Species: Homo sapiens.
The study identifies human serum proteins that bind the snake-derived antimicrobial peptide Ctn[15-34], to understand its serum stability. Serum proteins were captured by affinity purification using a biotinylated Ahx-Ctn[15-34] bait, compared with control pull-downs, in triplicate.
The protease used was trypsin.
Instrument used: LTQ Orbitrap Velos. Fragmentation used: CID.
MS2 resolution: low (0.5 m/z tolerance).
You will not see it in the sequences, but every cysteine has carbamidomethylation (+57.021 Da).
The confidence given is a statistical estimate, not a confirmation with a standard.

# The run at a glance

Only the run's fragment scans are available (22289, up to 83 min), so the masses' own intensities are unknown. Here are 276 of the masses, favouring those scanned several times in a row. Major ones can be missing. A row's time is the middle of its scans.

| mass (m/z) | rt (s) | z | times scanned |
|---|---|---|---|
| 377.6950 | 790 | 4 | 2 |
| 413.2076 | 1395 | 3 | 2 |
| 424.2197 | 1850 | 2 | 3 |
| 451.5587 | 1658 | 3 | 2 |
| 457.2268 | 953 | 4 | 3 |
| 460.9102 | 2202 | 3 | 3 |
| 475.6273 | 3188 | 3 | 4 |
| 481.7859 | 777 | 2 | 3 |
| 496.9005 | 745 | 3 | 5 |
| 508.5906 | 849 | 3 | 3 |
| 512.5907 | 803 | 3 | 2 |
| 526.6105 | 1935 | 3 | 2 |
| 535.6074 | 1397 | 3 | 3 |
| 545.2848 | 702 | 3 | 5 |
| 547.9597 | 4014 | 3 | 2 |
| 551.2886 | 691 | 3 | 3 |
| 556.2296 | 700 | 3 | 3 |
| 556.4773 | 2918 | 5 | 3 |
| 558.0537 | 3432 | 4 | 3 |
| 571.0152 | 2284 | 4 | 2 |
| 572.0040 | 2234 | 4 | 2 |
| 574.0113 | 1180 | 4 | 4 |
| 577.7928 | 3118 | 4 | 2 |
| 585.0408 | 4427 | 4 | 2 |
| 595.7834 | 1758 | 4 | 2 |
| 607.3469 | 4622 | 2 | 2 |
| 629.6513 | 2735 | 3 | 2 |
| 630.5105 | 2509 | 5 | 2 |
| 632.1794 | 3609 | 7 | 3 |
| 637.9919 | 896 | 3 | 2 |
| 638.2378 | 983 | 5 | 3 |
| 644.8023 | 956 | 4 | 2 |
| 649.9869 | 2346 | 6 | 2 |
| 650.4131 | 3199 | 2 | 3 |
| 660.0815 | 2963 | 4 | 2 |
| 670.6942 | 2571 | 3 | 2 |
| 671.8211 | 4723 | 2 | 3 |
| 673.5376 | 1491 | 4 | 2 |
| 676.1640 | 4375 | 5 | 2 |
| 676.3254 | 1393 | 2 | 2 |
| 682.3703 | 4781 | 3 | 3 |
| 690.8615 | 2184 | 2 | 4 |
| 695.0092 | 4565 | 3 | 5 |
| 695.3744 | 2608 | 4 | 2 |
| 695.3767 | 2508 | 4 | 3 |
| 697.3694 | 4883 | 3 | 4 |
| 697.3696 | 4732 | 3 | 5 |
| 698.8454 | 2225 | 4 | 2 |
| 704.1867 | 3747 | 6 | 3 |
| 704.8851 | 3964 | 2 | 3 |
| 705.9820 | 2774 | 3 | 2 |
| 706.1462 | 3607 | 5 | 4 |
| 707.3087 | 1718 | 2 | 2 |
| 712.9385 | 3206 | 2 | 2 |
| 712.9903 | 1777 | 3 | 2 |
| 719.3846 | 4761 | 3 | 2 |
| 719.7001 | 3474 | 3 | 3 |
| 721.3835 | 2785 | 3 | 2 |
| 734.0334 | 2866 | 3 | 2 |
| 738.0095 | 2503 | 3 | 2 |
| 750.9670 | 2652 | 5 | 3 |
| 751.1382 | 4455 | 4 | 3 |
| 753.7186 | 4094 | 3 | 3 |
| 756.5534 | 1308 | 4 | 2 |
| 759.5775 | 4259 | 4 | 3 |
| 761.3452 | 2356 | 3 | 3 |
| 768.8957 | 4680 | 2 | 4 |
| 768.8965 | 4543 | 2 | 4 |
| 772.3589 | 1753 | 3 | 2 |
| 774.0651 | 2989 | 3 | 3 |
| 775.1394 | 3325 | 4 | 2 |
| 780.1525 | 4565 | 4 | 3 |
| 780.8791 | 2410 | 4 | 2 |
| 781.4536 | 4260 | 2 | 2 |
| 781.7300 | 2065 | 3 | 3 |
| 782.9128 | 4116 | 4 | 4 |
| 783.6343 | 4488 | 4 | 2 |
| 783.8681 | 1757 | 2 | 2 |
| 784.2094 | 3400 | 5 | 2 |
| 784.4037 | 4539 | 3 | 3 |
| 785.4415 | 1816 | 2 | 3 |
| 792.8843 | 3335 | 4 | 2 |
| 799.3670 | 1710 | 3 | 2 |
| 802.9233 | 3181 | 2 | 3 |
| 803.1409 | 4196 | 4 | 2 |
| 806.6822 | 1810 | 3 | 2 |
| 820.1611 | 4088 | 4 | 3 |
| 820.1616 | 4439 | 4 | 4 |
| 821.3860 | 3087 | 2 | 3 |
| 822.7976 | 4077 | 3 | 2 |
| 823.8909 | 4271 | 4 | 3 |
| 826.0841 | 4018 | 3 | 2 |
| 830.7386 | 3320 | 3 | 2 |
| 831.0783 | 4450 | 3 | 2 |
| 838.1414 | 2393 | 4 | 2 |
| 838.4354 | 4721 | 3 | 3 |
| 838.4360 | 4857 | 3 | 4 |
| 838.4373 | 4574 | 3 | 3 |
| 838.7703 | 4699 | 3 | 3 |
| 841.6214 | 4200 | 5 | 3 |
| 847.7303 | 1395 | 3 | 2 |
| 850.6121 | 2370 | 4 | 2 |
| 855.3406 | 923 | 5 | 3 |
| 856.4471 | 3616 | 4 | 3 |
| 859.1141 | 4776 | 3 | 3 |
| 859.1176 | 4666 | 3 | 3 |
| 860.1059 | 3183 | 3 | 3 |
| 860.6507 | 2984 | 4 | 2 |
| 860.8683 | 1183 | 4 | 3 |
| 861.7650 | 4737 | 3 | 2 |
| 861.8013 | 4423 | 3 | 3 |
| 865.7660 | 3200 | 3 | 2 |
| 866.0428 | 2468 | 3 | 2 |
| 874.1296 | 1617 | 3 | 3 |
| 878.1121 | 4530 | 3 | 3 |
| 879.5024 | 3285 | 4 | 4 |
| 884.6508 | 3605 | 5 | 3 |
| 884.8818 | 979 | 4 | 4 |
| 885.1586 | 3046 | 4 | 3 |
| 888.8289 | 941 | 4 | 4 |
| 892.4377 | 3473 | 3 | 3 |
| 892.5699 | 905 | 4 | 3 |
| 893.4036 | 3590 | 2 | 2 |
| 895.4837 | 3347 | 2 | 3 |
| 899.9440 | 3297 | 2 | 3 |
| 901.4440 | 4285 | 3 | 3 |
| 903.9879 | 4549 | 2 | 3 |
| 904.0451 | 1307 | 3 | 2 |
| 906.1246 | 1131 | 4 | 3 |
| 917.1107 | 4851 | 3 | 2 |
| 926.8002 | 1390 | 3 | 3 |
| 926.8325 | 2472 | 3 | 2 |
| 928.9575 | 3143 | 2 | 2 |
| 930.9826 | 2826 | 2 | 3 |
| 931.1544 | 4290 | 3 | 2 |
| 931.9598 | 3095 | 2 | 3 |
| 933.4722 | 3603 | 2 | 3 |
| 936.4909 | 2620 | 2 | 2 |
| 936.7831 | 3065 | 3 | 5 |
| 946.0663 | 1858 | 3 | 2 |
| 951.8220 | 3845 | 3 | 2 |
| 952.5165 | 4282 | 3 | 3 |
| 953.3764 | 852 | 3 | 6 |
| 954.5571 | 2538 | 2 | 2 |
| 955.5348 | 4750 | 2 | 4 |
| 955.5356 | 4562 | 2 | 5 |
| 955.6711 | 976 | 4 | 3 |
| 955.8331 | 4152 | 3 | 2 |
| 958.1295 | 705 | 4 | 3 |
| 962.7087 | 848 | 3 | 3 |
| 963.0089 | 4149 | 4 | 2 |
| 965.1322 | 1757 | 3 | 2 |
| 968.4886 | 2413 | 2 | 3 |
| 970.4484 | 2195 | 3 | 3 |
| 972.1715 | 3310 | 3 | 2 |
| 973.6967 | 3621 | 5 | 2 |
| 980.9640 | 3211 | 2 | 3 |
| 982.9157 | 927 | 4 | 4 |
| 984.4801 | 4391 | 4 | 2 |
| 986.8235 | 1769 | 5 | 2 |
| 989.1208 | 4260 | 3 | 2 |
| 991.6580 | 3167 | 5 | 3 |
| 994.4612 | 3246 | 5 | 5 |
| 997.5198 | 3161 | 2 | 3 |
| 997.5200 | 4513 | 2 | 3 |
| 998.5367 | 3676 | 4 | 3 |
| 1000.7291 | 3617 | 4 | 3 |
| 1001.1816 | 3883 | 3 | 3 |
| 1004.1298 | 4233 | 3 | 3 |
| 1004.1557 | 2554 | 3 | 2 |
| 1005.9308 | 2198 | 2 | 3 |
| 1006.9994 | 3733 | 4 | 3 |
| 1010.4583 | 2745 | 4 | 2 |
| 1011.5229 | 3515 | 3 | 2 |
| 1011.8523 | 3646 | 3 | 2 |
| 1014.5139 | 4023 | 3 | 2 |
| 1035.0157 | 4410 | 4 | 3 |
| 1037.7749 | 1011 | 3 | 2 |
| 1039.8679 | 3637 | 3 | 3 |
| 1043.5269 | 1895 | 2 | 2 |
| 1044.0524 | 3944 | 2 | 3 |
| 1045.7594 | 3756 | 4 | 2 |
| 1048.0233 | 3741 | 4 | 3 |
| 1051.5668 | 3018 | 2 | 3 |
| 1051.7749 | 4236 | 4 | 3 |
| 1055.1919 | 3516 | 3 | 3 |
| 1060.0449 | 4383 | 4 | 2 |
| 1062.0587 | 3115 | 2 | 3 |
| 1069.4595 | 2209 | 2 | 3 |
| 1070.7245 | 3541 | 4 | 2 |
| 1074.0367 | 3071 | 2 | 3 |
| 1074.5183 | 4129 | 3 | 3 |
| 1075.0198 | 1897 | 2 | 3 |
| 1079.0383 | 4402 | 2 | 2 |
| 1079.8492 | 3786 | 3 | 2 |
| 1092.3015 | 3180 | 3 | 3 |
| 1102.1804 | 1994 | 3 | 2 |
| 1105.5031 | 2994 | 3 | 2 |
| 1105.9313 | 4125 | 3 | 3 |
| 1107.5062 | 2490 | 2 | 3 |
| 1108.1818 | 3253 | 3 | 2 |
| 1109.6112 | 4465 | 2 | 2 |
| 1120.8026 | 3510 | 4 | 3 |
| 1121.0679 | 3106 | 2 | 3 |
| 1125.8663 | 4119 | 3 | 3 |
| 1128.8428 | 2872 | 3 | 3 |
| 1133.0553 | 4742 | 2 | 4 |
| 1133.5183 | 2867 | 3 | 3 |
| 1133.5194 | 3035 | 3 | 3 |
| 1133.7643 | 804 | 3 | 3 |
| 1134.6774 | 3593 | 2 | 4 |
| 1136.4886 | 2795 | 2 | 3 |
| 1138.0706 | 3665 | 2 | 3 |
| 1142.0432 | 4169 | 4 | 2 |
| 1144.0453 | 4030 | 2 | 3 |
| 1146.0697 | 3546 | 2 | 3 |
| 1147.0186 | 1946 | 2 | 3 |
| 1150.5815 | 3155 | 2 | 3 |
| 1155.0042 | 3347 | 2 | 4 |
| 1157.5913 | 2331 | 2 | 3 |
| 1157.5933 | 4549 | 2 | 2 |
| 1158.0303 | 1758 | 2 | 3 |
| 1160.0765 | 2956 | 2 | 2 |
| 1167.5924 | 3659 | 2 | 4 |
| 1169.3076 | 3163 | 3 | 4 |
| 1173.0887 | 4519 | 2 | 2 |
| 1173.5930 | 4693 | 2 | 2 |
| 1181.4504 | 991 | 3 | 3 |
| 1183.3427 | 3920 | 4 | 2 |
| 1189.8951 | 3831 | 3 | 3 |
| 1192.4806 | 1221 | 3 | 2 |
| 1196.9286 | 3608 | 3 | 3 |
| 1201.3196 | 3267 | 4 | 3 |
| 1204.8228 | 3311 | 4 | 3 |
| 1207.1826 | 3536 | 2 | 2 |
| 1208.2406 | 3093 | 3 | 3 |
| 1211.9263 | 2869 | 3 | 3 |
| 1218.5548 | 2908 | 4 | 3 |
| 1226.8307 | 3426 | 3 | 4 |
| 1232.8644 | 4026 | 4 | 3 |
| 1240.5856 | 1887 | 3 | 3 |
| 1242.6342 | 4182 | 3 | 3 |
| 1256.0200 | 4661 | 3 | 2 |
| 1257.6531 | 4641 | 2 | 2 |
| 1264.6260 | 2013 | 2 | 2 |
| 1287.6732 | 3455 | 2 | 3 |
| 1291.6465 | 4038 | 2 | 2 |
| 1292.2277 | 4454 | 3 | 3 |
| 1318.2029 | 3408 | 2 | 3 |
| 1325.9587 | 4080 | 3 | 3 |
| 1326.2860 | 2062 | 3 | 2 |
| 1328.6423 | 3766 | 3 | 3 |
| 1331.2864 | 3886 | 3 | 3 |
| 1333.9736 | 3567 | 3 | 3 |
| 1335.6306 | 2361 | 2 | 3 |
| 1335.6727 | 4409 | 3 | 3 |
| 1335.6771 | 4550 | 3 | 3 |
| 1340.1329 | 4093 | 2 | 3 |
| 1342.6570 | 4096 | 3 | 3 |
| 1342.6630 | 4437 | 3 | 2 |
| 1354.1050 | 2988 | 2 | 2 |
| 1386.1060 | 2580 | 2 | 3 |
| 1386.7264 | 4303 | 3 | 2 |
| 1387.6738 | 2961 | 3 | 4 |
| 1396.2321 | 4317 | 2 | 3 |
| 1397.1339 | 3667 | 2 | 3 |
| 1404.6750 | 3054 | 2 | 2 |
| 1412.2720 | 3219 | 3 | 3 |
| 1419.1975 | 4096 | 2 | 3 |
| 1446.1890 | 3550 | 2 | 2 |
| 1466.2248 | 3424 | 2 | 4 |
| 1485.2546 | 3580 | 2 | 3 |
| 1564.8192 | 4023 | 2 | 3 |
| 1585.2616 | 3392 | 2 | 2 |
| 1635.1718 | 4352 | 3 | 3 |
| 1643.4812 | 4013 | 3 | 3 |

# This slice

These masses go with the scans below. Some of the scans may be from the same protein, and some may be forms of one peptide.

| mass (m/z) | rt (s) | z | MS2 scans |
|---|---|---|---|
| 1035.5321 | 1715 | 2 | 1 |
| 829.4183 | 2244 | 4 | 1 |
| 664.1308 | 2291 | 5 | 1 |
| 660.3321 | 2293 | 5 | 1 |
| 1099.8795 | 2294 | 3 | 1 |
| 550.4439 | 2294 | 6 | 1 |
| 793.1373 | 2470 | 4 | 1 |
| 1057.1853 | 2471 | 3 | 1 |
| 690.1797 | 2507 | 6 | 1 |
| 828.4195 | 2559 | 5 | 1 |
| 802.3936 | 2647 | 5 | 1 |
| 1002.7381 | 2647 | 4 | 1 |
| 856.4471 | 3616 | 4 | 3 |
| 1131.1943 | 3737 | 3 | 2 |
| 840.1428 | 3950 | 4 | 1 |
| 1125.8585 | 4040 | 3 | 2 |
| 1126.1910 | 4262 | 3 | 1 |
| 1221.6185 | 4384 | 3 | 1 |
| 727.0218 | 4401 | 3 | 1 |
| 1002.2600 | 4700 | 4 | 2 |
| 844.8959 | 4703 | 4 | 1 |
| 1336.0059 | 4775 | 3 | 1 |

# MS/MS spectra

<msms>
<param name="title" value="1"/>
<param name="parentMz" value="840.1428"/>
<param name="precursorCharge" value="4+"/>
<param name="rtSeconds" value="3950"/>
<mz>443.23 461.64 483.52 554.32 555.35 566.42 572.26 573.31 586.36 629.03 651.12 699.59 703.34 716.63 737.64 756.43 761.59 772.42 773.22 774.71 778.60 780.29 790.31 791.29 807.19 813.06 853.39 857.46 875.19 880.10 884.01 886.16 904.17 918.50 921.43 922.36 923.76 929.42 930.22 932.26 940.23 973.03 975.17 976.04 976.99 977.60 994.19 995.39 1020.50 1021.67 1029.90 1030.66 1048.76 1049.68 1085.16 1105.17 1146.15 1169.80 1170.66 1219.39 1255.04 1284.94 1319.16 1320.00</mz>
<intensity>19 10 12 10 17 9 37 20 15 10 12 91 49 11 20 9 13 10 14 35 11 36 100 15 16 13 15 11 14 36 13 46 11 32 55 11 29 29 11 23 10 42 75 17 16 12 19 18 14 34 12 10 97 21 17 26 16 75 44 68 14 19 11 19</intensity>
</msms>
Assignments: y4 at 443.23; y5 +E at 572.26; y6 +M at 703.34; y7 +S at 790.31; y8 +M at 921.43; y9 +V at 1020.50; b13^2+ at 737.64; b17^2+ at 975.17; b18^2+ +F at 1048.76; b18^3+ at 699.59; b19^2+ +L at 1105.17; b20^2+ +E at 1169.80; b20^3+ at 780.29; b21^2+ +V at 1219.39; b22^2+ +M at 1284.94; b23^3+ +S at 886.16; y7-H2O at 772.42; y7-NH3 at 773.22; b5-NH3 or y5-H2O at 554.32; y7 isotope at 791.29; y8 isotope at 922.36
Interpretation: GRFPLYNLGFGHNVDFNFLEVMSMEN(-17.03)NGR
Posterior probability: 20%
Next best: GRFPLYNLGFGHNVDFNFLEVMSMENN(-17.03)GR - 20%
Positional isomers that this scan does not fully resolve.

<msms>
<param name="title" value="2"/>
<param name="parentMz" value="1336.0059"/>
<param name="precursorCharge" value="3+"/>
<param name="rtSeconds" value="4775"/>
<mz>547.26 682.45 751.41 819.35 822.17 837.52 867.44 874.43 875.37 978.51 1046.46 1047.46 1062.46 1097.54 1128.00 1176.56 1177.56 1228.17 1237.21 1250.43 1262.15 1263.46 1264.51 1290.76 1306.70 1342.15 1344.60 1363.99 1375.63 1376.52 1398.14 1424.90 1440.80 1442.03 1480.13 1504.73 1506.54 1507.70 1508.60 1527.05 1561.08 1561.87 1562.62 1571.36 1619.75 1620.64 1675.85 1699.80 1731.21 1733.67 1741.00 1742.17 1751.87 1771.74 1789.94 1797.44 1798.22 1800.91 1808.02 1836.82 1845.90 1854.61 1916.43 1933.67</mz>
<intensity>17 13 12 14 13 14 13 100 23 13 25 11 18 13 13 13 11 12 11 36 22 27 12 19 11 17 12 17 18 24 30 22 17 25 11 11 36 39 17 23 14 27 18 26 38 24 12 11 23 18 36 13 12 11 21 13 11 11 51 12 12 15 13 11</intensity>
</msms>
Assignments: no assignments
Interpretation: unknown

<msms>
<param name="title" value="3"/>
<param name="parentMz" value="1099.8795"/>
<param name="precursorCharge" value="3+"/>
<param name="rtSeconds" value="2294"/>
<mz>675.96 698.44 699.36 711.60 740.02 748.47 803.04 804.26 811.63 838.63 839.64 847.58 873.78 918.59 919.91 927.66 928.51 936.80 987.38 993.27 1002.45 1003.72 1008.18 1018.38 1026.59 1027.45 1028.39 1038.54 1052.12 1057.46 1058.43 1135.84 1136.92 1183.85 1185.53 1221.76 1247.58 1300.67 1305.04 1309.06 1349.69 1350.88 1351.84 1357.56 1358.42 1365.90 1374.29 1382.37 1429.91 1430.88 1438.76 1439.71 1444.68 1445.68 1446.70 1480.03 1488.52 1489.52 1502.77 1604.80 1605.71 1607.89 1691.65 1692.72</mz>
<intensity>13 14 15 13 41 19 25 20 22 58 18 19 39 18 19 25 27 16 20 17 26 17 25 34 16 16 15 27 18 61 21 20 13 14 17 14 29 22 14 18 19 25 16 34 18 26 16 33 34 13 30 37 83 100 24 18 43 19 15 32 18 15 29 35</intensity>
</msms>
Assignments: y6 at 698.44; y7 +L at 811.63; y13 at 1444.68; y14 +C at 1604.80; y14^2+ at 803.04; y15 +S at 1691.65; y23^2+ at 1309.06; y24^2+ +F at 1382.37; y25^2+ +L at 1438.76; y26^2+ +V at 1488.52; y28^3+ +GH at 1057.46; b7 at 838.63; b10 +PTV at 1135.84; b12 +SQ at 1350.88; b12^2+ at 675.96; b13^2+ +Q at 740.02; b15^2+ +QS at 847.58; b16^2+ +C at 927.66; b18^2+ +PT at 1026.59; b23^2+ at 1300.67; b24^2+ +L at 1357.56; b27^2+ +N(-17.03)GH at 1502.77; b27^3+ at 1002.45; y25-H2O^2+ at 1429.91; b8-NH3 or b16-H2O^2+ at 918.59; y18^2+ or y27^3+ at 1038.54; b7 isotope at 839.64; b10 isotope at 1136.92; b12 isotope at 1351.84; y14 isotope at 1605.71; y15 isotope at 1692.72
Interpretation: KGHVLFRPTVSQQQSCPTCSTSLLN(-17.03)GHFK
Posterior probability: 70%

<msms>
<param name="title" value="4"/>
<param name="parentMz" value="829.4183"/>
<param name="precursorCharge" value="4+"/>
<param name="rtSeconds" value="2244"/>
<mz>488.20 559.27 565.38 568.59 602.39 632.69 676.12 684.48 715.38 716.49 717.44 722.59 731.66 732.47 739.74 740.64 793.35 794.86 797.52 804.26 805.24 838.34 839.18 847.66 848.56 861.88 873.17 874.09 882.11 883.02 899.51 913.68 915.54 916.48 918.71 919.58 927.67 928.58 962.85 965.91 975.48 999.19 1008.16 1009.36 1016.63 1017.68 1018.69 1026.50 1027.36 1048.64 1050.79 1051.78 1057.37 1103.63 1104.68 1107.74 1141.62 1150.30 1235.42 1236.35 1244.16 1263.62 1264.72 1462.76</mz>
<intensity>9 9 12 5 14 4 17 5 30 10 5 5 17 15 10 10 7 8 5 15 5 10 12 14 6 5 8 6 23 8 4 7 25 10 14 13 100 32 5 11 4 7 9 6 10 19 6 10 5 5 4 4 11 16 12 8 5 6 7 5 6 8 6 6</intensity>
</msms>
Assignments: y4 at 488.20; y5 +N at 602.39; y6 +L at 715.38; y8 +SL at 915.54; y9 +T at 1016.63; y10 +S at 1103.63; y11 +C at 1263.62; b10^2+ at 568.59; b12^2+ +SQ at 676.12; b14^2+ +QQ at 804.26; b15^2+ +S at 847.66; b15^3+ at 565.38; b16^2+ +C at 927.67; b18^2+ +PT at 1026.50; b20^2+ +CS at 1150.30; b22^2+ +TS at 1244.16; b27^3+ at 1008.16; b18-H2O^2+ at 1017.68; a10 at 1107.74; y6 isotope at 716.49; y8 isotope at 916.48; y10 isotope at 1104.68; y11 isotope at 1264.72
Interpretation: KGHVLFRPTVSQQQSCPTCSTSLLNGHFK
Posterior probability: 99%

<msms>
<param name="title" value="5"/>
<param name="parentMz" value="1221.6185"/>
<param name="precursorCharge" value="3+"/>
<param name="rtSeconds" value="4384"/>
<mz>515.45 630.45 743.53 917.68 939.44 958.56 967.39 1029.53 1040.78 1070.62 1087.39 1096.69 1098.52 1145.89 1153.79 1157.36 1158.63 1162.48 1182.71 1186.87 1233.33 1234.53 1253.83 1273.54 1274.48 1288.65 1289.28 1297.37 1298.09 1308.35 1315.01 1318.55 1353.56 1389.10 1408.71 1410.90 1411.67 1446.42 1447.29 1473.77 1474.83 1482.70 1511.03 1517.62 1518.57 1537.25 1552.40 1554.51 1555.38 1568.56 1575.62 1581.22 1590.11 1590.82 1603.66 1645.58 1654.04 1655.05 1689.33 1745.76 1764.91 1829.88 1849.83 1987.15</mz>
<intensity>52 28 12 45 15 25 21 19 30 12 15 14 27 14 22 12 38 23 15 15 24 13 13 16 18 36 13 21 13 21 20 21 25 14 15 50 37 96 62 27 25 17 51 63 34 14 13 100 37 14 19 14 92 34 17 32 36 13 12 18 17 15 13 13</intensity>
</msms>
Assignments: y5 at 515.45; y6 +N(+0.98) at 630.45; y7 +L at 743.53; y9 +TN at 958.56; y10 +A at 1029.53; y11 +E at 1158.63; y12 +D at 1273.54; y14 +SL at 1473.77; y17^2+ +RGF at 917.68; y18^2+ +V at 967.39; y19^2+ +F at 1040.78; y20^2+ +D at 1098.52; y21^2+ +Q at 1162.48; y23^2+ +AA at 1233.33; y24^2+ +Q at 1297.37; y26^2+ +NL at 1410.90; y27^2+ +A at 1446.42; y28^2+ +E at 1511.03; y29^2+ +S at 1554.51; y30^2+ +A at 1590.11; y31^2+ +Q at 1654.04; b11 at 1070.62; b18 at 1829.88; b29^2+ at 1517.62; b31^2+ +N(+0.98)G at 1603.66; b10-H2O at 939.44; b23-H2O^2+ at 1186.87; b26^2+ or y25^2+ at 1353.56; y14 isotope at 1474.83
Interpretation: GSLVQASEANLQAAQDFVRGFSLDEATNLN(+0.98)GGLLR
Posterior probability: 95%

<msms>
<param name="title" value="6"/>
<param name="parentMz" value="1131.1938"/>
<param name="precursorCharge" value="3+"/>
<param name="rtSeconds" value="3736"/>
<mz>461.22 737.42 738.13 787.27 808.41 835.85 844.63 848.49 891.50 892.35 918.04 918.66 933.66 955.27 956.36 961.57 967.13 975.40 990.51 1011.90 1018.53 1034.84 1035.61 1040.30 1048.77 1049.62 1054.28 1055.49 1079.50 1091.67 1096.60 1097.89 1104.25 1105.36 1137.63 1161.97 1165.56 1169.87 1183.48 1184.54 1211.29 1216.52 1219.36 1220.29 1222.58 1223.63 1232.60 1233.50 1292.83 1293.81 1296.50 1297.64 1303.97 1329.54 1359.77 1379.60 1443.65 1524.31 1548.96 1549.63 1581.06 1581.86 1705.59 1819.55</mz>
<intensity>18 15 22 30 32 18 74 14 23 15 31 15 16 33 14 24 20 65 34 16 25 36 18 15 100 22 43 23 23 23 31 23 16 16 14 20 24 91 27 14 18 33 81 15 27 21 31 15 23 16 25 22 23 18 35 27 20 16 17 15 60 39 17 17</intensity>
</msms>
Assignments: y4 at 461.22; y7 +SME at 808.41; y8 +M(+15.99) at 955.27; y10 +EV at 1183.48; y11 +L at 1296.50; y12 +F at 1443.65; y21^2+ at 1216.52; y23^2+ +NL at 1329.54; b7 at 848.49; b8 +L at 961.57; b9 +G at 1018.53; b10 +F at 1165.56; b11 +G at 1222.58; b12 +H at 1359.77; b14^2+ +NV at 787.27; b15^2+ +D at 844.63; b16^2+ +F at 918.04; b17^2+ +N at 975.40; b18^2+ +F at 1048.77; b20^2+ +LE at 1169.87; b21^2+ +V at 1219.36; b22^2+ +M(+15.99) at 1292.83; b27^2+ at 1581.06; a9 at 990.51; a10 at 1137.63; b15-NH3^2+ or b15-H2O^2+ at 835.85; y9 or b27^3+ at 1054.28; y8 isotope at 956.36; y10 isotope at 1184.54; b11 isotope at 1223.63; y11 isotope at 1297.64
Interpretation: GRFPLYNLGFGHNVDFNFLEVM(+15.99)SMENN(+0.98)GR
Posterior probability: 90%

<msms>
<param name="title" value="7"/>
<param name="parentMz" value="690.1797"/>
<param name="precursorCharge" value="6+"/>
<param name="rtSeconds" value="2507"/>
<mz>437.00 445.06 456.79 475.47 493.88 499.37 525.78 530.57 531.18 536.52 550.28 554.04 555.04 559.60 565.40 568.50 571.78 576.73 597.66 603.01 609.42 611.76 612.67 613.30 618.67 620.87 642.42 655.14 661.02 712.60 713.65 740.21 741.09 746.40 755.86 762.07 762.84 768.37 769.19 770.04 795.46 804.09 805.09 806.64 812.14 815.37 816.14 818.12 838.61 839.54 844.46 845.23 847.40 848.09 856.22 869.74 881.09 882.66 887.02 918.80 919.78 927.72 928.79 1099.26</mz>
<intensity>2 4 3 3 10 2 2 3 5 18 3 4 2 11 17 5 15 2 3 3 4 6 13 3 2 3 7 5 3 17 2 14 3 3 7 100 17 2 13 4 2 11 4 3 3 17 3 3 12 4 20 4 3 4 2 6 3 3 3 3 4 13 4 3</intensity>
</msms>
Assignments: y12^2+ at 712.60; y13^2+ +L at 769.19; y20^3+ at 762.07; y21^3+ +C at 815.37; y22^3+ +S at 844.46; b14^2+ at 804.09; b16^2+ +SC at 927.72; y6 or b13^2+ at 740.21
Interpretation: KGHVLFRPTVSQQQSCPTCSTSLLN(+0.98)GHFKVTYDVSR
Posterior probability: 55%

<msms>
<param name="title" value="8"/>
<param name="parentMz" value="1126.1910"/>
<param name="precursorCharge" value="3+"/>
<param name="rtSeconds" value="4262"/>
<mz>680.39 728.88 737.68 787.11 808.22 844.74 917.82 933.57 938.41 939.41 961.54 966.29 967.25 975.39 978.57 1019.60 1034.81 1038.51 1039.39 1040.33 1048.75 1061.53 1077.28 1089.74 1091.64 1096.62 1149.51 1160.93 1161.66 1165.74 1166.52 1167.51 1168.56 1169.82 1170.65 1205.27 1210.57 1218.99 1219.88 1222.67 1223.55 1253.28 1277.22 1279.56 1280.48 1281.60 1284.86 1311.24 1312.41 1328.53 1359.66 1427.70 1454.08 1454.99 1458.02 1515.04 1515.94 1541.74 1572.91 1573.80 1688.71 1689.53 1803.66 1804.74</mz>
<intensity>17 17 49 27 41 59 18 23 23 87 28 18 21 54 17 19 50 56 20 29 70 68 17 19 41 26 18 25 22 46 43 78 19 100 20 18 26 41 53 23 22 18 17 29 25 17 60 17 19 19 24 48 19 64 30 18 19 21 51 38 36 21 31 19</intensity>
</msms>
Assignments: y7 at 808.22; y8 +M at 939.41; y9 +V at 1038.51; y10 +E at 1167.51; y12 +FL at 1427.70; b8 at 961.54; b10 +GF at 1165.74; b11 +G at 1222.67; b12 +H at 1359.66; b12^2+ at 680.39; b14 +NV at 1572.91; b15^2+ +D at 844.74; b17^2+ +FN(+0.98) at 975.39; b21^2+ at 1219.88; b26^2+ at 1515.94; y10-H2O at 1149.51; b19-H2O^2+ at 1096.62; a8 at 933.57; b13^2+ or b19^3+ at 737.68; b14^2+ or y20^3+ at 787.11; y9 isotope at 1039.39; y10 isotope at 1168.56; b11 isotope at 1223.55; b14 isotope at 1573.80
Interpretation: GRFPLYNLGFGHNVDFN(+0.98)FLEVMSMENN(+0.98)GR
Posterior probability: 30%
Next best: GRFPLYNLGFGHN(+0.98)VDFNFLEVMSMENN(+0.98)GR - 30%; GRFPLYNLGFGHNVDFNFLEVMSMEN(+0.98)NGR as its M+1 isotope - 15%; GRFPLYNLGFGHNVDFN(+0.98)FLEVMSMEN(+0.98)NGR - 10%

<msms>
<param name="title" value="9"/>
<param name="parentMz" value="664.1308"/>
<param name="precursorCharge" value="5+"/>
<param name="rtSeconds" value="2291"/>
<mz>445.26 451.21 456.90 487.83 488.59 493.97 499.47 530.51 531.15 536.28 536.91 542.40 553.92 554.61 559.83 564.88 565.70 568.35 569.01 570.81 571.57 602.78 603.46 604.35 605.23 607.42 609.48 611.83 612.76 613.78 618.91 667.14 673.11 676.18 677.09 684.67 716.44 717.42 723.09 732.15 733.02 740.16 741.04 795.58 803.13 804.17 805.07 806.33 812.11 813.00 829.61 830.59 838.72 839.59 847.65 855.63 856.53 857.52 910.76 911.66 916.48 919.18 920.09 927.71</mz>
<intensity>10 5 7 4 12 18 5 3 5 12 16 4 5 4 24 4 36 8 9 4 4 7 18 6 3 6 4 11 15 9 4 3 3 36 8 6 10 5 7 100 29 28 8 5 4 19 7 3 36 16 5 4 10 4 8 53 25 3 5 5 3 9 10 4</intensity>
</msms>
Assignments: y4 at 488.59; y5 +N(+0.98) at 603.46; y6 +L at 716.44; y7 +L at 829.61; y13^2+ at 732.15; y14^2+ +C at 812.11; y15^2+ +S at 855.63; b7 at 838.72; b12^2+ at 676.18; b13^2+ +Q at 740.16; b14^2+ +Q at 804.17; b15^2+ +S at 847.65; b15^3+ at 565.70; y5 isotope at 604.35; y6 isotope at 717.42; b7 isotope at 839.59
Interpretation: KGHVLFRPTVSQQQSCPTCSTSLLN(+0.98)GHFK as its M+1 isotope
Posterior probability: 35%
Next best: KGHVLFRPTVSQ(+0.98)QQSCPTCSTSLLN(+0.98)GHFK - 15%; KGHVLFRPTVSQQQ(+0.98)SCPTCSTSLLN(+0.98)GHFK - 15%; KGHVLFRPTVSQQ(+0.98)QSCPTCSTSLLN(+0.98)GHFK - 15%

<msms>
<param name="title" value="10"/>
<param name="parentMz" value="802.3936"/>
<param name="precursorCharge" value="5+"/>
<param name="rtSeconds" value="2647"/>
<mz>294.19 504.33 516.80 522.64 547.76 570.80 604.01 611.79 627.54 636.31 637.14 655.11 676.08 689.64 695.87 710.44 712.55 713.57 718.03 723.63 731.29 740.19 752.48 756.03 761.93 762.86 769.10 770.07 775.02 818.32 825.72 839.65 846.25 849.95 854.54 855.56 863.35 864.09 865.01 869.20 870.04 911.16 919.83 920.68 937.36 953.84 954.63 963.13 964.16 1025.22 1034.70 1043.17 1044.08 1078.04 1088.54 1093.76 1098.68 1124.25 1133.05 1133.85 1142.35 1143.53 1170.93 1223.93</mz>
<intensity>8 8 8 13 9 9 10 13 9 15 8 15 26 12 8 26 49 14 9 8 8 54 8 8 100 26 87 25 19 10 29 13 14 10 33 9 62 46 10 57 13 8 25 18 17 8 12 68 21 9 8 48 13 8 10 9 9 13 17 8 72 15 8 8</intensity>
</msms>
Assignments: y7 at 839.65; y11^2+ at 655.11; y12^2+ +N(+0.98) at 712.55; y13^2+ +L at 769.10; y14^2+ +L at 825.72; y15^2+ +S at 869.20; y17^2+ +ST at 963.13; y18^2+ +C at 1043.17; y19^2+ +T at 1093.76; y20^2+ +P at 1142.35; y20^3+ at 761.93; b3 +GHV at 294.19; b6 +LFR at 710.44; b9^2+ +PTV at 504.33; b10^2+ +S at 547.76; b11^2+ +Q at 611.79; b12^2+ +Q at 676.08; b15^2+ +QSC at 863.35; b21-H2O^2+ at 1170.93; y6 or b13^2+ at 740.19
Interpretation: GHVLFRPTVSQQQSCPTCSTSLLN(+0.98)GHFKVTYDVSR
Posterior probability: 85%

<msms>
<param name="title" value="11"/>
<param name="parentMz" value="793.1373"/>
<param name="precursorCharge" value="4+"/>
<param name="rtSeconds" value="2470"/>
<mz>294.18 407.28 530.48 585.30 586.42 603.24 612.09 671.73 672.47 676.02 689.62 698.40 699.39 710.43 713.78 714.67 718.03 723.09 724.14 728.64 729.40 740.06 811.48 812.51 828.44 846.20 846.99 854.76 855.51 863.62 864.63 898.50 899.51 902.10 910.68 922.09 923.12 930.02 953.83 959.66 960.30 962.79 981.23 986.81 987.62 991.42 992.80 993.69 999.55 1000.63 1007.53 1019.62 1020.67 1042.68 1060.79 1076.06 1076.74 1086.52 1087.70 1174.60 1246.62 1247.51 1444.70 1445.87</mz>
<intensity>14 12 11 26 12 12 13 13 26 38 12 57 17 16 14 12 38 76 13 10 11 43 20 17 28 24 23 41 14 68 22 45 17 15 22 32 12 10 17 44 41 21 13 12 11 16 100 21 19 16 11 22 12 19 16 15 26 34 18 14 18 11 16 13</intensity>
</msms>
Relative to scan 10, the neutral mass is about 838.41 Da lighter. Recurring here: scan 10's b6, b11^2+, b12^2+ and b15^2+. Moved by the same mass, divided by the ion's charge: that scan's y20^2+ to 723.09 (y13^2+ here).
Assignments: y5 at 585.30; y6 +L at 698.40; y7 +L at 811.48; y8 +S at 898.50; y9 +T at 999.55; y10 +S at 1086.52; y11 +C at 1246.62; y13 +PT at 1444.70; y13^2+ at 723.09; y16^2+ +QSC at 910.68; y24^3+ at 922.09; y26^3+ +VL at 992.80; b4 at 407.28; b6 +FR at 710.43; b9 +PTV at 1007.53; b11^2+ +SQ at 612.09; b12^2+ +Q at 676.02; b13^2+ +Q at 740.06; b15^2+ +SC at 863.62; b17^2+ +PT at 962.79; b18^2+ +C at 1042.68; y2 or b3 at 294.18; y25^3+ or b26^3+ at 959.66; y5 isotope at 586.42; y6 isotope at 699.39; y8 isotope at 899.51; y10 isotope at 1087.70; y11 isotope at 1247.51; y13 isotope at 1445.87
Interpretation: GHVLFRPTVSQQQSCPTCSTSLLN(-17.03)GHFK
Posterior probability: 70%

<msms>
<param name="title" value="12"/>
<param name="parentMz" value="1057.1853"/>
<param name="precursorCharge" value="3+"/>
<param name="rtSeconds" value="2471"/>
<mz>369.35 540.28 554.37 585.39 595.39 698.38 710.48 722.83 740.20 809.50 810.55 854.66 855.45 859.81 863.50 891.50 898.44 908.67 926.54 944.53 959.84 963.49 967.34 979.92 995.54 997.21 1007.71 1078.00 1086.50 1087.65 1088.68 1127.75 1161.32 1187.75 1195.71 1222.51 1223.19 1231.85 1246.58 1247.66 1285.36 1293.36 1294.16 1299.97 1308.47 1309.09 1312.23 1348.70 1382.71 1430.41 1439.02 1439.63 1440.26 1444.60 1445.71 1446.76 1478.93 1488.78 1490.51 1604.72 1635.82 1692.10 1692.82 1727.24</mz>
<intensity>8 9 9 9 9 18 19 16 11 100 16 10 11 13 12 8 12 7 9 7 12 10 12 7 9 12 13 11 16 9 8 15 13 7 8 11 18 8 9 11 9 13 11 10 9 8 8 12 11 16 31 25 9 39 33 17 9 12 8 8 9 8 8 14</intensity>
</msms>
Relative to scan 10, the neutral mass is about 838.40 Da lighter. The peaks in common include that scan's b6 and b15^2+. Shifted by that mass, divided by the ion's charge: scan 10's y20^2+ to 722.83 (y13^2+ here).
Assignments: y5 at 585.39; y6 +L at 698.38; y8 +SL at 898.44; y10 +ST at 1086.50; y11 +C at 1246.58; y13 +PT at 1444.60; y13^2+ at 722.83; y14 +C at 1604.72; y23^2+ at 1308.47; b5 at 554.37; b6 +R at 710.48; b8 +PT at 908.67; b9 +V at 1007.71; b13 at 1478.93; b13^2+ at 740.20; b15^2+ +SC at 863.50; b23^2+ at 1293.36; b8-NH3 at 891.50; b15-H2O^2+ at 854.66; b20-H2O^2+ at 1127.75; y25^3+ or b26^3+ at 959.84; y25^2+ or b26^2+ at 1439.02; y10 isotope at 1087.65; y13 isotope at 1445.71
Interpretation: GHVLFRPTVSQQQSCPTCSTSLLN(-17.03)GHFK
Posterior probability: 70%

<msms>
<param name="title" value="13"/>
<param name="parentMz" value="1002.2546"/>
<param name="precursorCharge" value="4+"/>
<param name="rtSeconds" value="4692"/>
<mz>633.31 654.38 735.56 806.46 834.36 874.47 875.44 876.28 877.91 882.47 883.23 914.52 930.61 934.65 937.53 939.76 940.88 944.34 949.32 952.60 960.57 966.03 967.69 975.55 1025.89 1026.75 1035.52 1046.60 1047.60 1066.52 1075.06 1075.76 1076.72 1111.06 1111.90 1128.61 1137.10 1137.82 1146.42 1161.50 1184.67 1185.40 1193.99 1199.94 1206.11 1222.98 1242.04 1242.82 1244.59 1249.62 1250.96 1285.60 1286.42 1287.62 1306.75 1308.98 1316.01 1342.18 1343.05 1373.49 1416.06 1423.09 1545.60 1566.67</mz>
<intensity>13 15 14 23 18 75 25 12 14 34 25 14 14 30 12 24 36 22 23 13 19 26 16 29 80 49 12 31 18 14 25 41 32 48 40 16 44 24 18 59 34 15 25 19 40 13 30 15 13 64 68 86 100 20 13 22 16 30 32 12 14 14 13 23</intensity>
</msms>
Assignments: y8 at 874.47; y10 +GD at 1046.60; y11 +D at 1161.50; b21^2+ at 1137.82; b23^2+ +LI at 1250.96; y12-H2O at 1244.59; b12-H2O at 1306.75; y21^2+ or b21-H2O^2+ at 1128.61; y8 isotope at 875.44; y10 isotope at 1047.60
Interpretation: GIEILNQVQESLPELSN(+0.98)HASILIMLTDGDPTEGVTDR
Posterior probability: 45%
Next best: GIEILN(+0.98)QVQESLPELSNHASILIMLTDGDPTEGVTDR - 5%; GIEILNQVQ(+0.98)ESLPELSNHASILIMLTDGDPTEGVTDR - 5%
Positional isomers that this scan does not fully resolve.

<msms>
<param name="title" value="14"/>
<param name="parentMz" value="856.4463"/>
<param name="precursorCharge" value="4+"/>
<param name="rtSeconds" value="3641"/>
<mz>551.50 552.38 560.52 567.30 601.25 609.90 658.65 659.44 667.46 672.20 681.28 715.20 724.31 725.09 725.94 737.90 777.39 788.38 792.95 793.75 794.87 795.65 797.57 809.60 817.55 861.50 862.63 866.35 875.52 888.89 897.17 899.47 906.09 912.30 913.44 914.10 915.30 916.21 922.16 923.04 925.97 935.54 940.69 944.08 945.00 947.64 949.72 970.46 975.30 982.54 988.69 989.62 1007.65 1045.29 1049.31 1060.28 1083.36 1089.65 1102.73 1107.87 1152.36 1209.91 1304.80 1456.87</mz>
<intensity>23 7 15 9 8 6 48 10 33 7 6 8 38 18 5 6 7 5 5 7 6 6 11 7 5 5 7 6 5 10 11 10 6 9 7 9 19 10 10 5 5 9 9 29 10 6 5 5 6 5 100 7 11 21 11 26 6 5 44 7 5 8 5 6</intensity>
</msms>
Assignments: y8 at 861.50; y10 +LD at 1089.65; y12 +SK at 1304.80; y14^2+ +GI at 737.90; y17^2+ +EPQ at 915.30; y18^2+ +F at 988.69; y19^2+ +I at 1045.29; y20^2+ +D at 1102.73; y21^2+ +V at 1152.36; y22^2+ +D at 1209.91; b12^2+ at 724.31; b14^2+ +FE at 862.63; b18^2+ at 1060.28; y14-H2O at 1456.87
Interpretation: Q(+0.98)LVHHFEIDVDIFEPQGISKLDAQASFLPK
Posterior probability: 50%
Next best: QLVHHFEIDVDIFEPQ(+0.98)GISKLDAQASFLPK - 15%; QLVHHFEIDVDIFEPQGISKLDAQASFLPK as its M+1 isotope - 5%

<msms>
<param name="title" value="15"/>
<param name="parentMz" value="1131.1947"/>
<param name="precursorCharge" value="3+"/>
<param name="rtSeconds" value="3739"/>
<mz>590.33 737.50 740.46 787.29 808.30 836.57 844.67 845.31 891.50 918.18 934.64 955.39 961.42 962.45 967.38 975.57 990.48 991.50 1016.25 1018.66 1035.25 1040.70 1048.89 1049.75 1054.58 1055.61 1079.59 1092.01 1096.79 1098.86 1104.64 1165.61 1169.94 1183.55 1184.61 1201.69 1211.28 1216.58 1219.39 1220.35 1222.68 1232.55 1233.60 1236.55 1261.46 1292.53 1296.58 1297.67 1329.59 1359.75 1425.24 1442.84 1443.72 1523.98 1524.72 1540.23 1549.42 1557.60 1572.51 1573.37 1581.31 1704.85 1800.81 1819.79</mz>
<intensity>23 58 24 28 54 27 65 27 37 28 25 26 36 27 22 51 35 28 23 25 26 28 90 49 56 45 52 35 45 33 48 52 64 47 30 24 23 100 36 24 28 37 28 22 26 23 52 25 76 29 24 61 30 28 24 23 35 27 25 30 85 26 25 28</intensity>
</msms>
The same precursor as scan 6 and at about the same time. The peaks in common include scan 6's b20^2+, b21^2+, b22^2+, y7, y8, y10, y11 and y23^2+.
Assignments: y5 at 590.33; y7 +SM at 808.30; y8 +M(+15.99) at 955.39; y9 +V at 1054.58; y10 +E at 1183.55; y11 +L at 1296.58; y13 +NF at 1557.60; y14 +F at 1704.85; y15 +D at 1819.79; y23^2+ at 1329.59; b8 at 961.42; b9 +G at 1018.66; b10 +F at 1165.61; b11 +G at 1222.68; b12 +H at 1359.75; b13^2+ +N at 737.50; b14^2+ +V at 787.29; b15^2+ +D at 844.67; b16^2+ +F at 918.18; b18^2+ +NF at 1048.89; b20^2+ +LE at 1169.94; b21^2+ +V at 1219.39; b22^2+ +M(+15.99) at 1292.53; b23^3+ +S at 891.50; b8 isotope at 962.45; y9 isotope at 1055.61; y10 isotope at 1184.61; y11 isotope at 1297.67
Interpretation: GRFPLYNLGFGHNVDFNFLEVM(+15.99)SMENN(+0.98)GR
Posterior probability: 70%
Next best: GRFPLYNLGFGHNVDFNFLEVM(+15.99)SMEN(+0.98)NGR - 25%
Positional isomers that this scan does not fully resolve.

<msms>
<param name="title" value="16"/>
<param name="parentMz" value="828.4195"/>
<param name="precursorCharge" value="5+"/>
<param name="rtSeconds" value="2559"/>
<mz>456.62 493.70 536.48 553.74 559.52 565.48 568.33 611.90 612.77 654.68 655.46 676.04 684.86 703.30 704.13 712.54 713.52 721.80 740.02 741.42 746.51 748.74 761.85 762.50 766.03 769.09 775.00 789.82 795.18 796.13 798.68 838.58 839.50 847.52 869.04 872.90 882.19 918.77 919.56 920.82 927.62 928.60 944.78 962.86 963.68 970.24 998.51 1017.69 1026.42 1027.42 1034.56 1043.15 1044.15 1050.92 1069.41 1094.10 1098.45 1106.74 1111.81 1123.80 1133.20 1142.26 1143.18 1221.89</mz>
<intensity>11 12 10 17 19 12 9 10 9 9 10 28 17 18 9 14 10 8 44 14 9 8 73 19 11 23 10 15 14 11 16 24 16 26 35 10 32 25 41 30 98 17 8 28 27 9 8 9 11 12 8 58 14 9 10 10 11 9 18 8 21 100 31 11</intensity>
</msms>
Assignments: y12^2+ at 712.54; y13^2+ +L at 769.09; y15^2+ +SL at 869.04; y16^2+ +T at 919.56; y18^2+ +CS at 1043.15; y20^2+ +PT at 1142.26; y20^3+ at 761.85; b7 at 838.58; b10^2+ +PTV at 568.33; b11^2+ +S at 611.90; b12^2+ +Q at 676.04; b13^2+ +Q at 740.02; b15^2+ +QS at 847.52; b16^2+ +C at 927.62; b19^2+ +PTC at 1106.74
Interpretation: KGHVLFRPTVSQQQSCPTCSTSLLN(+0.98)GHFKVTYDVSR as its M+2 isotope
Posterior probability: 90%

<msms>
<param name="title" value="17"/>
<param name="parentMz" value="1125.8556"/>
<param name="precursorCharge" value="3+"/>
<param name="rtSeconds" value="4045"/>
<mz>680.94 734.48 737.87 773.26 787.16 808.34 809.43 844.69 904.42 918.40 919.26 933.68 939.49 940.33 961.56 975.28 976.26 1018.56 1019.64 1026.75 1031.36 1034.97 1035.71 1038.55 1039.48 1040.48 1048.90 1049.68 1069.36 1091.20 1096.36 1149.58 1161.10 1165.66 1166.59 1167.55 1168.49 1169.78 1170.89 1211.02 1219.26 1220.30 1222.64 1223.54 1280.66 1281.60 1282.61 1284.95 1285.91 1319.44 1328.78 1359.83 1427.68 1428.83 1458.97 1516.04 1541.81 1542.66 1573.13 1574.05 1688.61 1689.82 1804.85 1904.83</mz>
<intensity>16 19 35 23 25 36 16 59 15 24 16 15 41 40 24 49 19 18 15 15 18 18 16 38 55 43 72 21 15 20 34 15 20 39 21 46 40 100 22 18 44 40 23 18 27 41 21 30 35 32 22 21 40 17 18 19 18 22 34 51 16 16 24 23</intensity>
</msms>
Relative to scan 6, the neutral mass is about 16.01 Da lighter. Shared peaks include that scan's b12, b14^2+, b15^2+, b16^2+, b17^2+, b20^2+, b21^2+ and y7. Shifted by that mass, divided by the ion's charge: that scan's b22^2+ to 1284.95, b27^2+ to 1573.13, y8 to 939.49, y10 to 1167.55, y11 to 1280.66.
Assignments: y7 at 808.34; y8 +M at 939.49; y9 +V at 1038.55; y10 +E at 1167.55; y11 +L at 1280.66; y12 +F at 1427.68; y13 +N at 1541.81; b6 at 734.48; b8 +NL at 961.56; b9 +G at 1018.56; b10 +F at 1165.66; b11 +G at 1222.64; b12 +H at 1359.83; b14^2+ +NV at 787.16; b15^2+ +D at 844.69; b16^2+ +F at 918.40; b17^2+ +N at 975.28; b20^2+ +FLE at 1169.78; b21^2+ +V at 1219.26; b22^2+ +M at 1284.95; b27^2+ at 1573.13; y10-H2O at 1149.58; b19-H2O^2+ at 1096.36; b23-H2O^2+ at 1319.44; y19^3+ or b13^2+ at 737.87; b18^2+ or b27^3+ at 1048.90; y7 isotope at 809.43; b9 isotope at 1019.64; b10 isotope at 1166.59; y10 isotope at 1168.49; b11 isotope at 1223.54; y12 isotope at 1428.83
Interpretation: GRFPLYNLGFGHNVDFNFLEVMSMENN(+0.98)GR
Posterior probability: 70%
Next best: GRFPLYNLGFGHNVDFNFLEVMSMEN(+0.98)NGR - 25%
Positional isomers that this scan does not fully resolve.

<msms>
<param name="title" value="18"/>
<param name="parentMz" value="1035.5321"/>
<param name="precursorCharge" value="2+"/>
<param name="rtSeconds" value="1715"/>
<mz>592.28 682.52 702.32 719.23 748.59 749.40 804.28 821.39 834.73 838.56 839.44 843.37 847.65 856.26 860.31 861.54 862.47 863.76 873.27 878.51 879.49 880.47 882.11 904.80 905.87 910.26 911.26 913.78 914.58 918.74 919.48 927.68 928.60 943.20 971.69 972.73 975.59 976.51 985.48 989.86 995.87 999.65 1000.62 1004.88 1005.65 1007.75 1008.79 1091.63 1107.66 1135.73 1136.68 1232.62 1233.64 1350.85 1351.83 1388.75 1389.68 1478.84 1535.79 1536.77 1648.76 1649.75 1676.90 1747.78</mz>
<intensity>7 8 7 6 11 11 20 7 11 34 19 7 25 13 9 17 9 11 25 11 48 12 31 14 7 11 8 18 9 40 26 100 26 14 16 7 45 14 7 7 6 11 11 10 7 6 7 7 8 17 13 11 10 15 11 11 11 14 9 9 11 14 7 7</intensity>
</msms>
Assignments: y5 at 592.28; y11 at 1232.62; y12 +R at 1388.75; y13 +F at 1535.79; y14 +L at 1648.76; y15 +V at 1747.78; y16^2+ +H at 943.20; y17^2+ +G at 971.69; b6 at 682.52; b7 +R at 838.56; b10 +PTV at 1135.73; b12 +SQ at 1350.85; b13 +Q at 1478.84; b15^2+ +QS at 847.65; b16^2+ +C at 927.68; y6-H2O at 702.32; b7-NH3 at 821.39; b15-NH3 at 1676.90; a9 at 1008.79; a10 at 1107.66; b16-H2O^2+ or b8-NH3 at 918.74; b7 isotope at 839.44; b10 isotope at 1136.68; y11 isotope at 1233.64; b12 isotope at 1351.83; y12 isotope at 1389.68; y13 isotope at 1536.77; y14 isotope at 1649.75
Interpretation: KGHVLFRPTVSQQQSCPT
Posterior probability: 99%

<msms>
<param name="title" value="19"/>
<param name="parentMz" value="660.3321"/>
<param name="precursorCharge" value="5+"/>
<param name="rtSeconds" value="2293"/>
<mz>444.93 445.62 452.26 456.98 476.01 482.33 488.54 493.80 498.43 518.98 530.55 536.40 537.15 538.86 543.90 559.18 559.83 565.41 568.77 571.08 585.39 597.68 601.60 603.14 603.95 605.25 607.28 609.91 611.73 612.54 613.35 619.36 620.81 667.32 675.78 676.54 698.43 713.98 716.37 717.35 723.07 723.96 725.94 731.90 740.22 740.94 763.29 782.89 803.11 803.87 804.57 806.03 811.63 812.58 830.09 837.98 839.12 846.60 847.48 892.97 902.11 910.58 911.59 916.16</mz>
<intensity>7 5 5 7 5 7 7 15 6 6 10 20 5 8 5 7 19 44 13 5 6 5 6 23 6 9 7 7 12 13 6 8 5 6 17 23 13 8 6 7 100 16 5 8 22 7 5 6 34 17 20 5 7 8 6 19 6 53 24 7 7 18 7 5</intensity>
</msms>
Assignments: y5 at 585.39; y6 +L at 698.43; y13^2+ at 723.07; y14^2+ +C at 803.11; y15^2+ +S at 846.60; y16^2+ +Q at 910.58; b13^2+ at 740.22; b15^3+ +QS at 565.41
Interpretation: KGHVLFRPTVSQQQSCPTCSTSLLN(-17.03)GHFK
Posterior probability: 35%

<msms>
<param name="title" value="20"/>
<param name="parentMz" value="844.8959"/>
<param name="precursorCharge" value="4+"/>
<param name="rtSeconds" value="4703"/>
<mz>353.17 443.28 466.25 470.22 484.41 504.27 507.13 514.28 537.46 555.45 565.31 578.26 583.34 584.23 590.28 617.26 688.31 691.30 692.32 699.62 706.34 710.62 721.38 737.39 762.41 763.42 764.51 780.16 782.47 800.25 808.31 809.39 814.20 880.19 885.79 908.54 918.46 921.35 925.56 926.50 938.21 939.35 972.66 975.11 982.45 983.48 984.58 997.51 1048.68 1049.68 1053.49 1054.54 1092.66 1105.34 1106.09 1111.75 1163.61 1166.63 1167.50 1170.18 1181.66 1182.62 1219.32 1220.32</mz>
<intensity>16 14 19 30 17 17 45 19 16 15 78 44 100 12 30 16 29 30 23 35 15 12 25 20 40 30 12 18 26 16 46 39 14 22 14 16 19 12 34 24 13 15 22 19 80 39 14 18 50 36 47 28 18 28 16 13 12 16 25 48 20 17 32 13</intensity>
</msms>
Assignments: y5 at 590.28; y6 +M at 721.38; y7 +S at 808.31; y8 +M at 939.35; y8^2+ at 470.22; y10 +EV at 1167.50; b10^2+ at 583.34; b16^2+ at 918.46; b20^2+ at 1170.18; y4-H2O at 443.28; y8-H2O at 921.35
Interpretation: GRFPLYNLGFGHN(+0.98)VDFNFLEVMSMENN(+0.98)GR
Posterior probability: 25%
Next best: GRFPLYN(+0.98)LGFGHNVDFNFLEVMSMENN(+0.98)GR - 20%; GRFPLYNLGFGHNVDFN(+0.98)FLEVMSMENN(+0.98)GR - 15%; GRFPLYNLGFGHNVDFNFLEVMSMEN(+0.98)NGR as its M+1 isotope - 5%

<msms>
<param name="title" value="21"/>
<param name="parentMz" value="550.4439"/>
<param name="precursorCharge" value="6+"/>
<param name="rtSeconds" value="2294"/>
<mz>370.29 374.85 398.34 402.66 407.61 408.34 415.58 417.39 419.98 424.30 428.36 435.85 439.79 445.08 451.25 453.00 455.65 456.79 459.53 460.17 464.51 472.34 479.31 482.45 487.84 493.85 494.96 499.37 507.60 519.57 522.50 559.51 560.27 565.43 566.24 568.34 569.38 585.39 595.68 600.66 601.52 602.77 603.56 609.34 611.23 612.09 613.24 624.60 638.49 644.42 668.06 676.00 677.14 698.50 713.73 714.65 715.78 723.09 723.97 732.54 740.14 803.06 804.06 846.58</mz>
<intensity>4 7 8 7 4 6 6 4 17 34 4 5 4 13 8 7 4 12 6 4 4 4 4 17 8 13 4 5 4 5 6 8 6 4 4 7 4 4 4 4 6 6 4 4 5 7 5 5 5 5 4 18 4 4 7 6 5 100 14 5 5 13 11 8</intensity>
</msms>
Assignments: no assignments
Interpretation: unidentified

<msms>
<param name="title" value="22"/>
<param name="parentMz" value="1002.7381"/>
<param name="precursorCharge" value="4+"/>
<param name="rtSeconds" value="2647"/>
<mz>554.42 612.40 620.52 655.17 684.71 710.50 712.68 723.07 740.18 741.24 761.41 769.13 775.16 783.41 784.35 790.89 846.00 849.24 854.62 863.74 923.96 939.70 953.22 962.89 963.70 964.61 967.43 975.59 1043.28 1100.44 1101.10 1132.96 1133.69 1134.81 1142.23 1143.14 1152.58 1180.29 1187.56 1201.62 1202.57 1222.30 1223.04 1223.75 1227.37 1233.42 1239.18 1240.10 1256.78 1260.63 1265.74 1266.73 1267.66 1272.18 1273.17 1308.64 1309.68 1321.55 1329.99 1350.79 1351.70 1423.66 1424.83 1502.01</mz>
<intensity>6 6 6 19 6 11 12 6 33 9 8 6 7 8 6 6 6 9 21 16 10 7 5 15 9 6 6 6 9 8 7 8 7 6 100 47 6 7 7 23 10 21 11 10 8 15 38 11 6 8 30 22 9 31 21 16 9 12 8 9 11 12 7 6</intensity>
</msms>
Same neutral mass as scan 10, in a different charge state and at about the same time. The peaks in common include that scan's b6, b15^2+, y18^2+ and y20^2+.
Assignments: y8 at 967.43; y11 +GHF at 1308.64; y12 +N(+0.98) at 1423.66; y18^2+ at 1043.28; y20^2+ +PT at 1142.23; y21^2+ +C at 1222.30; y22^2+ +S at 1265.74; y32^3+ at 1239.18; y33^3+ +V at 1272.18; b5 at 554.42; b6 +R at 710.50; b14^2+ at 783.41; b15^2+ +C at 863.74; b21^2+ at 1180.29; y6 or b13^2+ at 740.18; y17^2+ or b17^2+ at 962.89; b12 or b24^2+ at 1350.79; y11 isotope at 1309.68; y12 isotope at 1424.83
Interpretation: GHVLFRPTVSQQQSCPTCSTSLLN(+0.98)GHFKVTYDVSR
Posterior probability: 90%

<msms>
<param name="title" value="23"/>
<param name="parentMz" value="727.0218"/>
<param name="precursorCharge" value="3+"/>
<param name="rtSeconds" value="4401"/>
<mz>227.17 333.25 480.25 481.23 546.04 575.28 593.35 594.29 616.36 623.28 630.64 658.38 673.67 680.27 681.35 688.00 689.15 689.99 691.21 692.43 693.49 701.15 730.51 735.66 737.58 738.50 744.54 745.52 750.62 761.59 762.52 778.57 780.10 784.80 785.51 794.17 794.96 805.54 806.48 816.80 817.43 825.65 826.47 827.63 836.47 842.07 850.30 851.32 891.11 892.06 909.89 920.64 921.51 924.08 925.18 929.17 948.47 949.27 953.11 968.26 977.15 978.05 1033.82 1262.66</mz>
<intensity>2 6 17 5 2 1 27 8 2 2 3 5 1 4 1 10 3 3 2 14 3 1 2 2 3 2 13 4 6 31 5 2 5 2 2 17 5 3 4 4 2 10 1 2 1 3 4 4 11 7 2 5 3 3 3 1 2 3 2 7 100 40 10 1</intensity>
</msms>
Assignments: y3 +GTR at 333.25; y4 +F at 480.25; y5 +L at 593.35; y6 +V at 692.43; y7 +L at 805.54; y8 +D at 920.64; y13^2+ at 761.59; y14^2+ +Q at 825.65; y15^2+ +M at 891.11; y16^2+ +D at 948.47; y17^2+ +G at 977.15; y18^2+ +L at 1033.82; b2 +IL at 227.17; b6 at 658.38; b12^2+ at 688.00; b13^2+ +L at 744.54; b14^2+ +V at 794.17; b16^2+ +LF at 924.08; y4 isotope at 481.23; y5 isotope at 594.29; y6 isotope at 693.49; y8 isotope at 921.51
Interpretation: ILGDMQPGDYFDLVLFGTR + a sodium ion in place of a proton (+21.982 Da) (site open)
Posterior probability: 90%

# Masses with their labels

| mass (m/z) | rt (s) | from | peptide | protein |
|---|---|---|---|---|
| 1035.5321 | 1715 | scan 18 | KGHVLFRPTVSQQQSCPT | ITIH1 |
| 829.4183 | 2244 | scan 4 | KGHVLFRPTVSQQQSCPTCSTSLLNGHFK | ITIH1 |
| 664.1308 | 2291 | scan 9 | KGHVLFRPTVSQQQSCPTCSTSLLN(+0.98)GHFK as its M+1 isotope (modification uncertain) | ITIH1 |
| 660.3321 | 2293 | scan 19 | KGHVLFRPTVSQQQSCPTCSTSLLN(-17.03)GHFK (only a guess) | ITIH1, if the peptide is right |
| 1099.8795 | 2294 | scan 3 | KGHVLFRPTVSQQQSCPTCSTSLLN(-17.03)GHFK (uncertain) | ITIH1, if the peptide is right |
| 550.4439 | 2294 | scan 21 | no label | - |
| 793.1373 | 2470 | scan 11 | GHVLFRPTVSQQQSCPTCSTSLLN(-17.03)GHFK (uncertain) | ITIH1, if the peptide is right |
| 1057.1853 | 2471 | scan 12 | GHVLFRPTVSQQQSCPTCSTSLLN(-17.03)GHFK (uncertain) | ITIH1, if the peptide is right |
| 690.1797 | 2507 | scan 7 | KGHVLFRPTVSQQQSCPTCSTSLLN(+0.98)GHFKVTYDVSR (uncertain) | ITIH1, if the peptide is right |
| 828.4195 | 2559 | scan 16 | KGHVLFRPTVSQQQSCPTCSTSLLN(+0.98)GHFKVTYDVSR as its M+2 isotope | ITIH1 |
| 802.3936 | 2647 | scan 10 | GHVLFRPTVSQQQSCPTCSTSLLN(+0.98)GHFKVTYDVSR | ITIH1 |
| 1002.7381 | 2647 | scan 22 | GHVLFRPTVSQQQSCPTCSTSLLN(+0.98)GHFKVTYDVSR | ITIH1 |
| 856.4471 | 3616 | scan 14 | Q(+0.98)LVHHFEIDVDIFEPQGISKLDAQASFLPK (uncertain) | ITIH1, if the peptide is right |
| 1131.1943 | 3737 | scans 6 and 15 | GRFPLYNLGFGHNVDFNFLEVM(+15.99)SMENN(+0.98)GR | ITIH1 |
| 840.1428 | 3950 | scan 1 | GRFPLYNLGFGHNVDFNFLEVMSMEN(-17.03)NGR (only a guess) | ITIH1, if the peptide is right |
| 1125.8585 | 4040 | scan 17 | GRFPLYNLGFGHNVDFNFLEVMSMENN(+0.98)GR (site uncertain) | ITIH1 |
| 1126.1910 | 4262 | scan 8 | GRFPLYNLGFGHNVDFN(+0.98)FLEVMSMENN(+0.98)GR (modification uncertain) | ITIH1 |
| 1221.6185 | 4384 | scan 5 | GSLVQASEANLQAAQDFVRGFSLDEATNLN(+0.98)GGLLR | ITIH1 |
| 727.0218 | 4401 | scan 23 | ILGDMQPGDYFDLVLFGTR, carrying a sodium ion in place of a proton (+21.982 Da) at an undetermined site | ITIH1 |
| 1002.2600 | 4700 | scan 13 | GIEILNQVQESLPELSN(+0.98)HASILIMLTDGDPTEGVTDR (only a guess) | ITIH1, if the peptide is right |
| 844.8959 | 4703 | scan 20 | GRFPLYNLGFGHN(+0.98)VDFNFLEVMSMENN(+0.98)GR (only a guess) | ITIH1, if the peptide is right |
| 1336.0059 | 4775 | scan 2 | no label | - |

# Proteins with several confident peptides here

- Scans 4, 5, 6, 8, 9, 10, 15, 16, 17, 18, 22 and 23: 7 peptides of Inter-alpha-trypsin inhibitor heavy chain H1 (ITIH1, P19827). These scans cover residues 229-264, 318-336, 342-376 and 426-454 of its 911 residues. Scans 1, 3, 7, 11, 12, 13, 14, 19 and 20 may belong here too.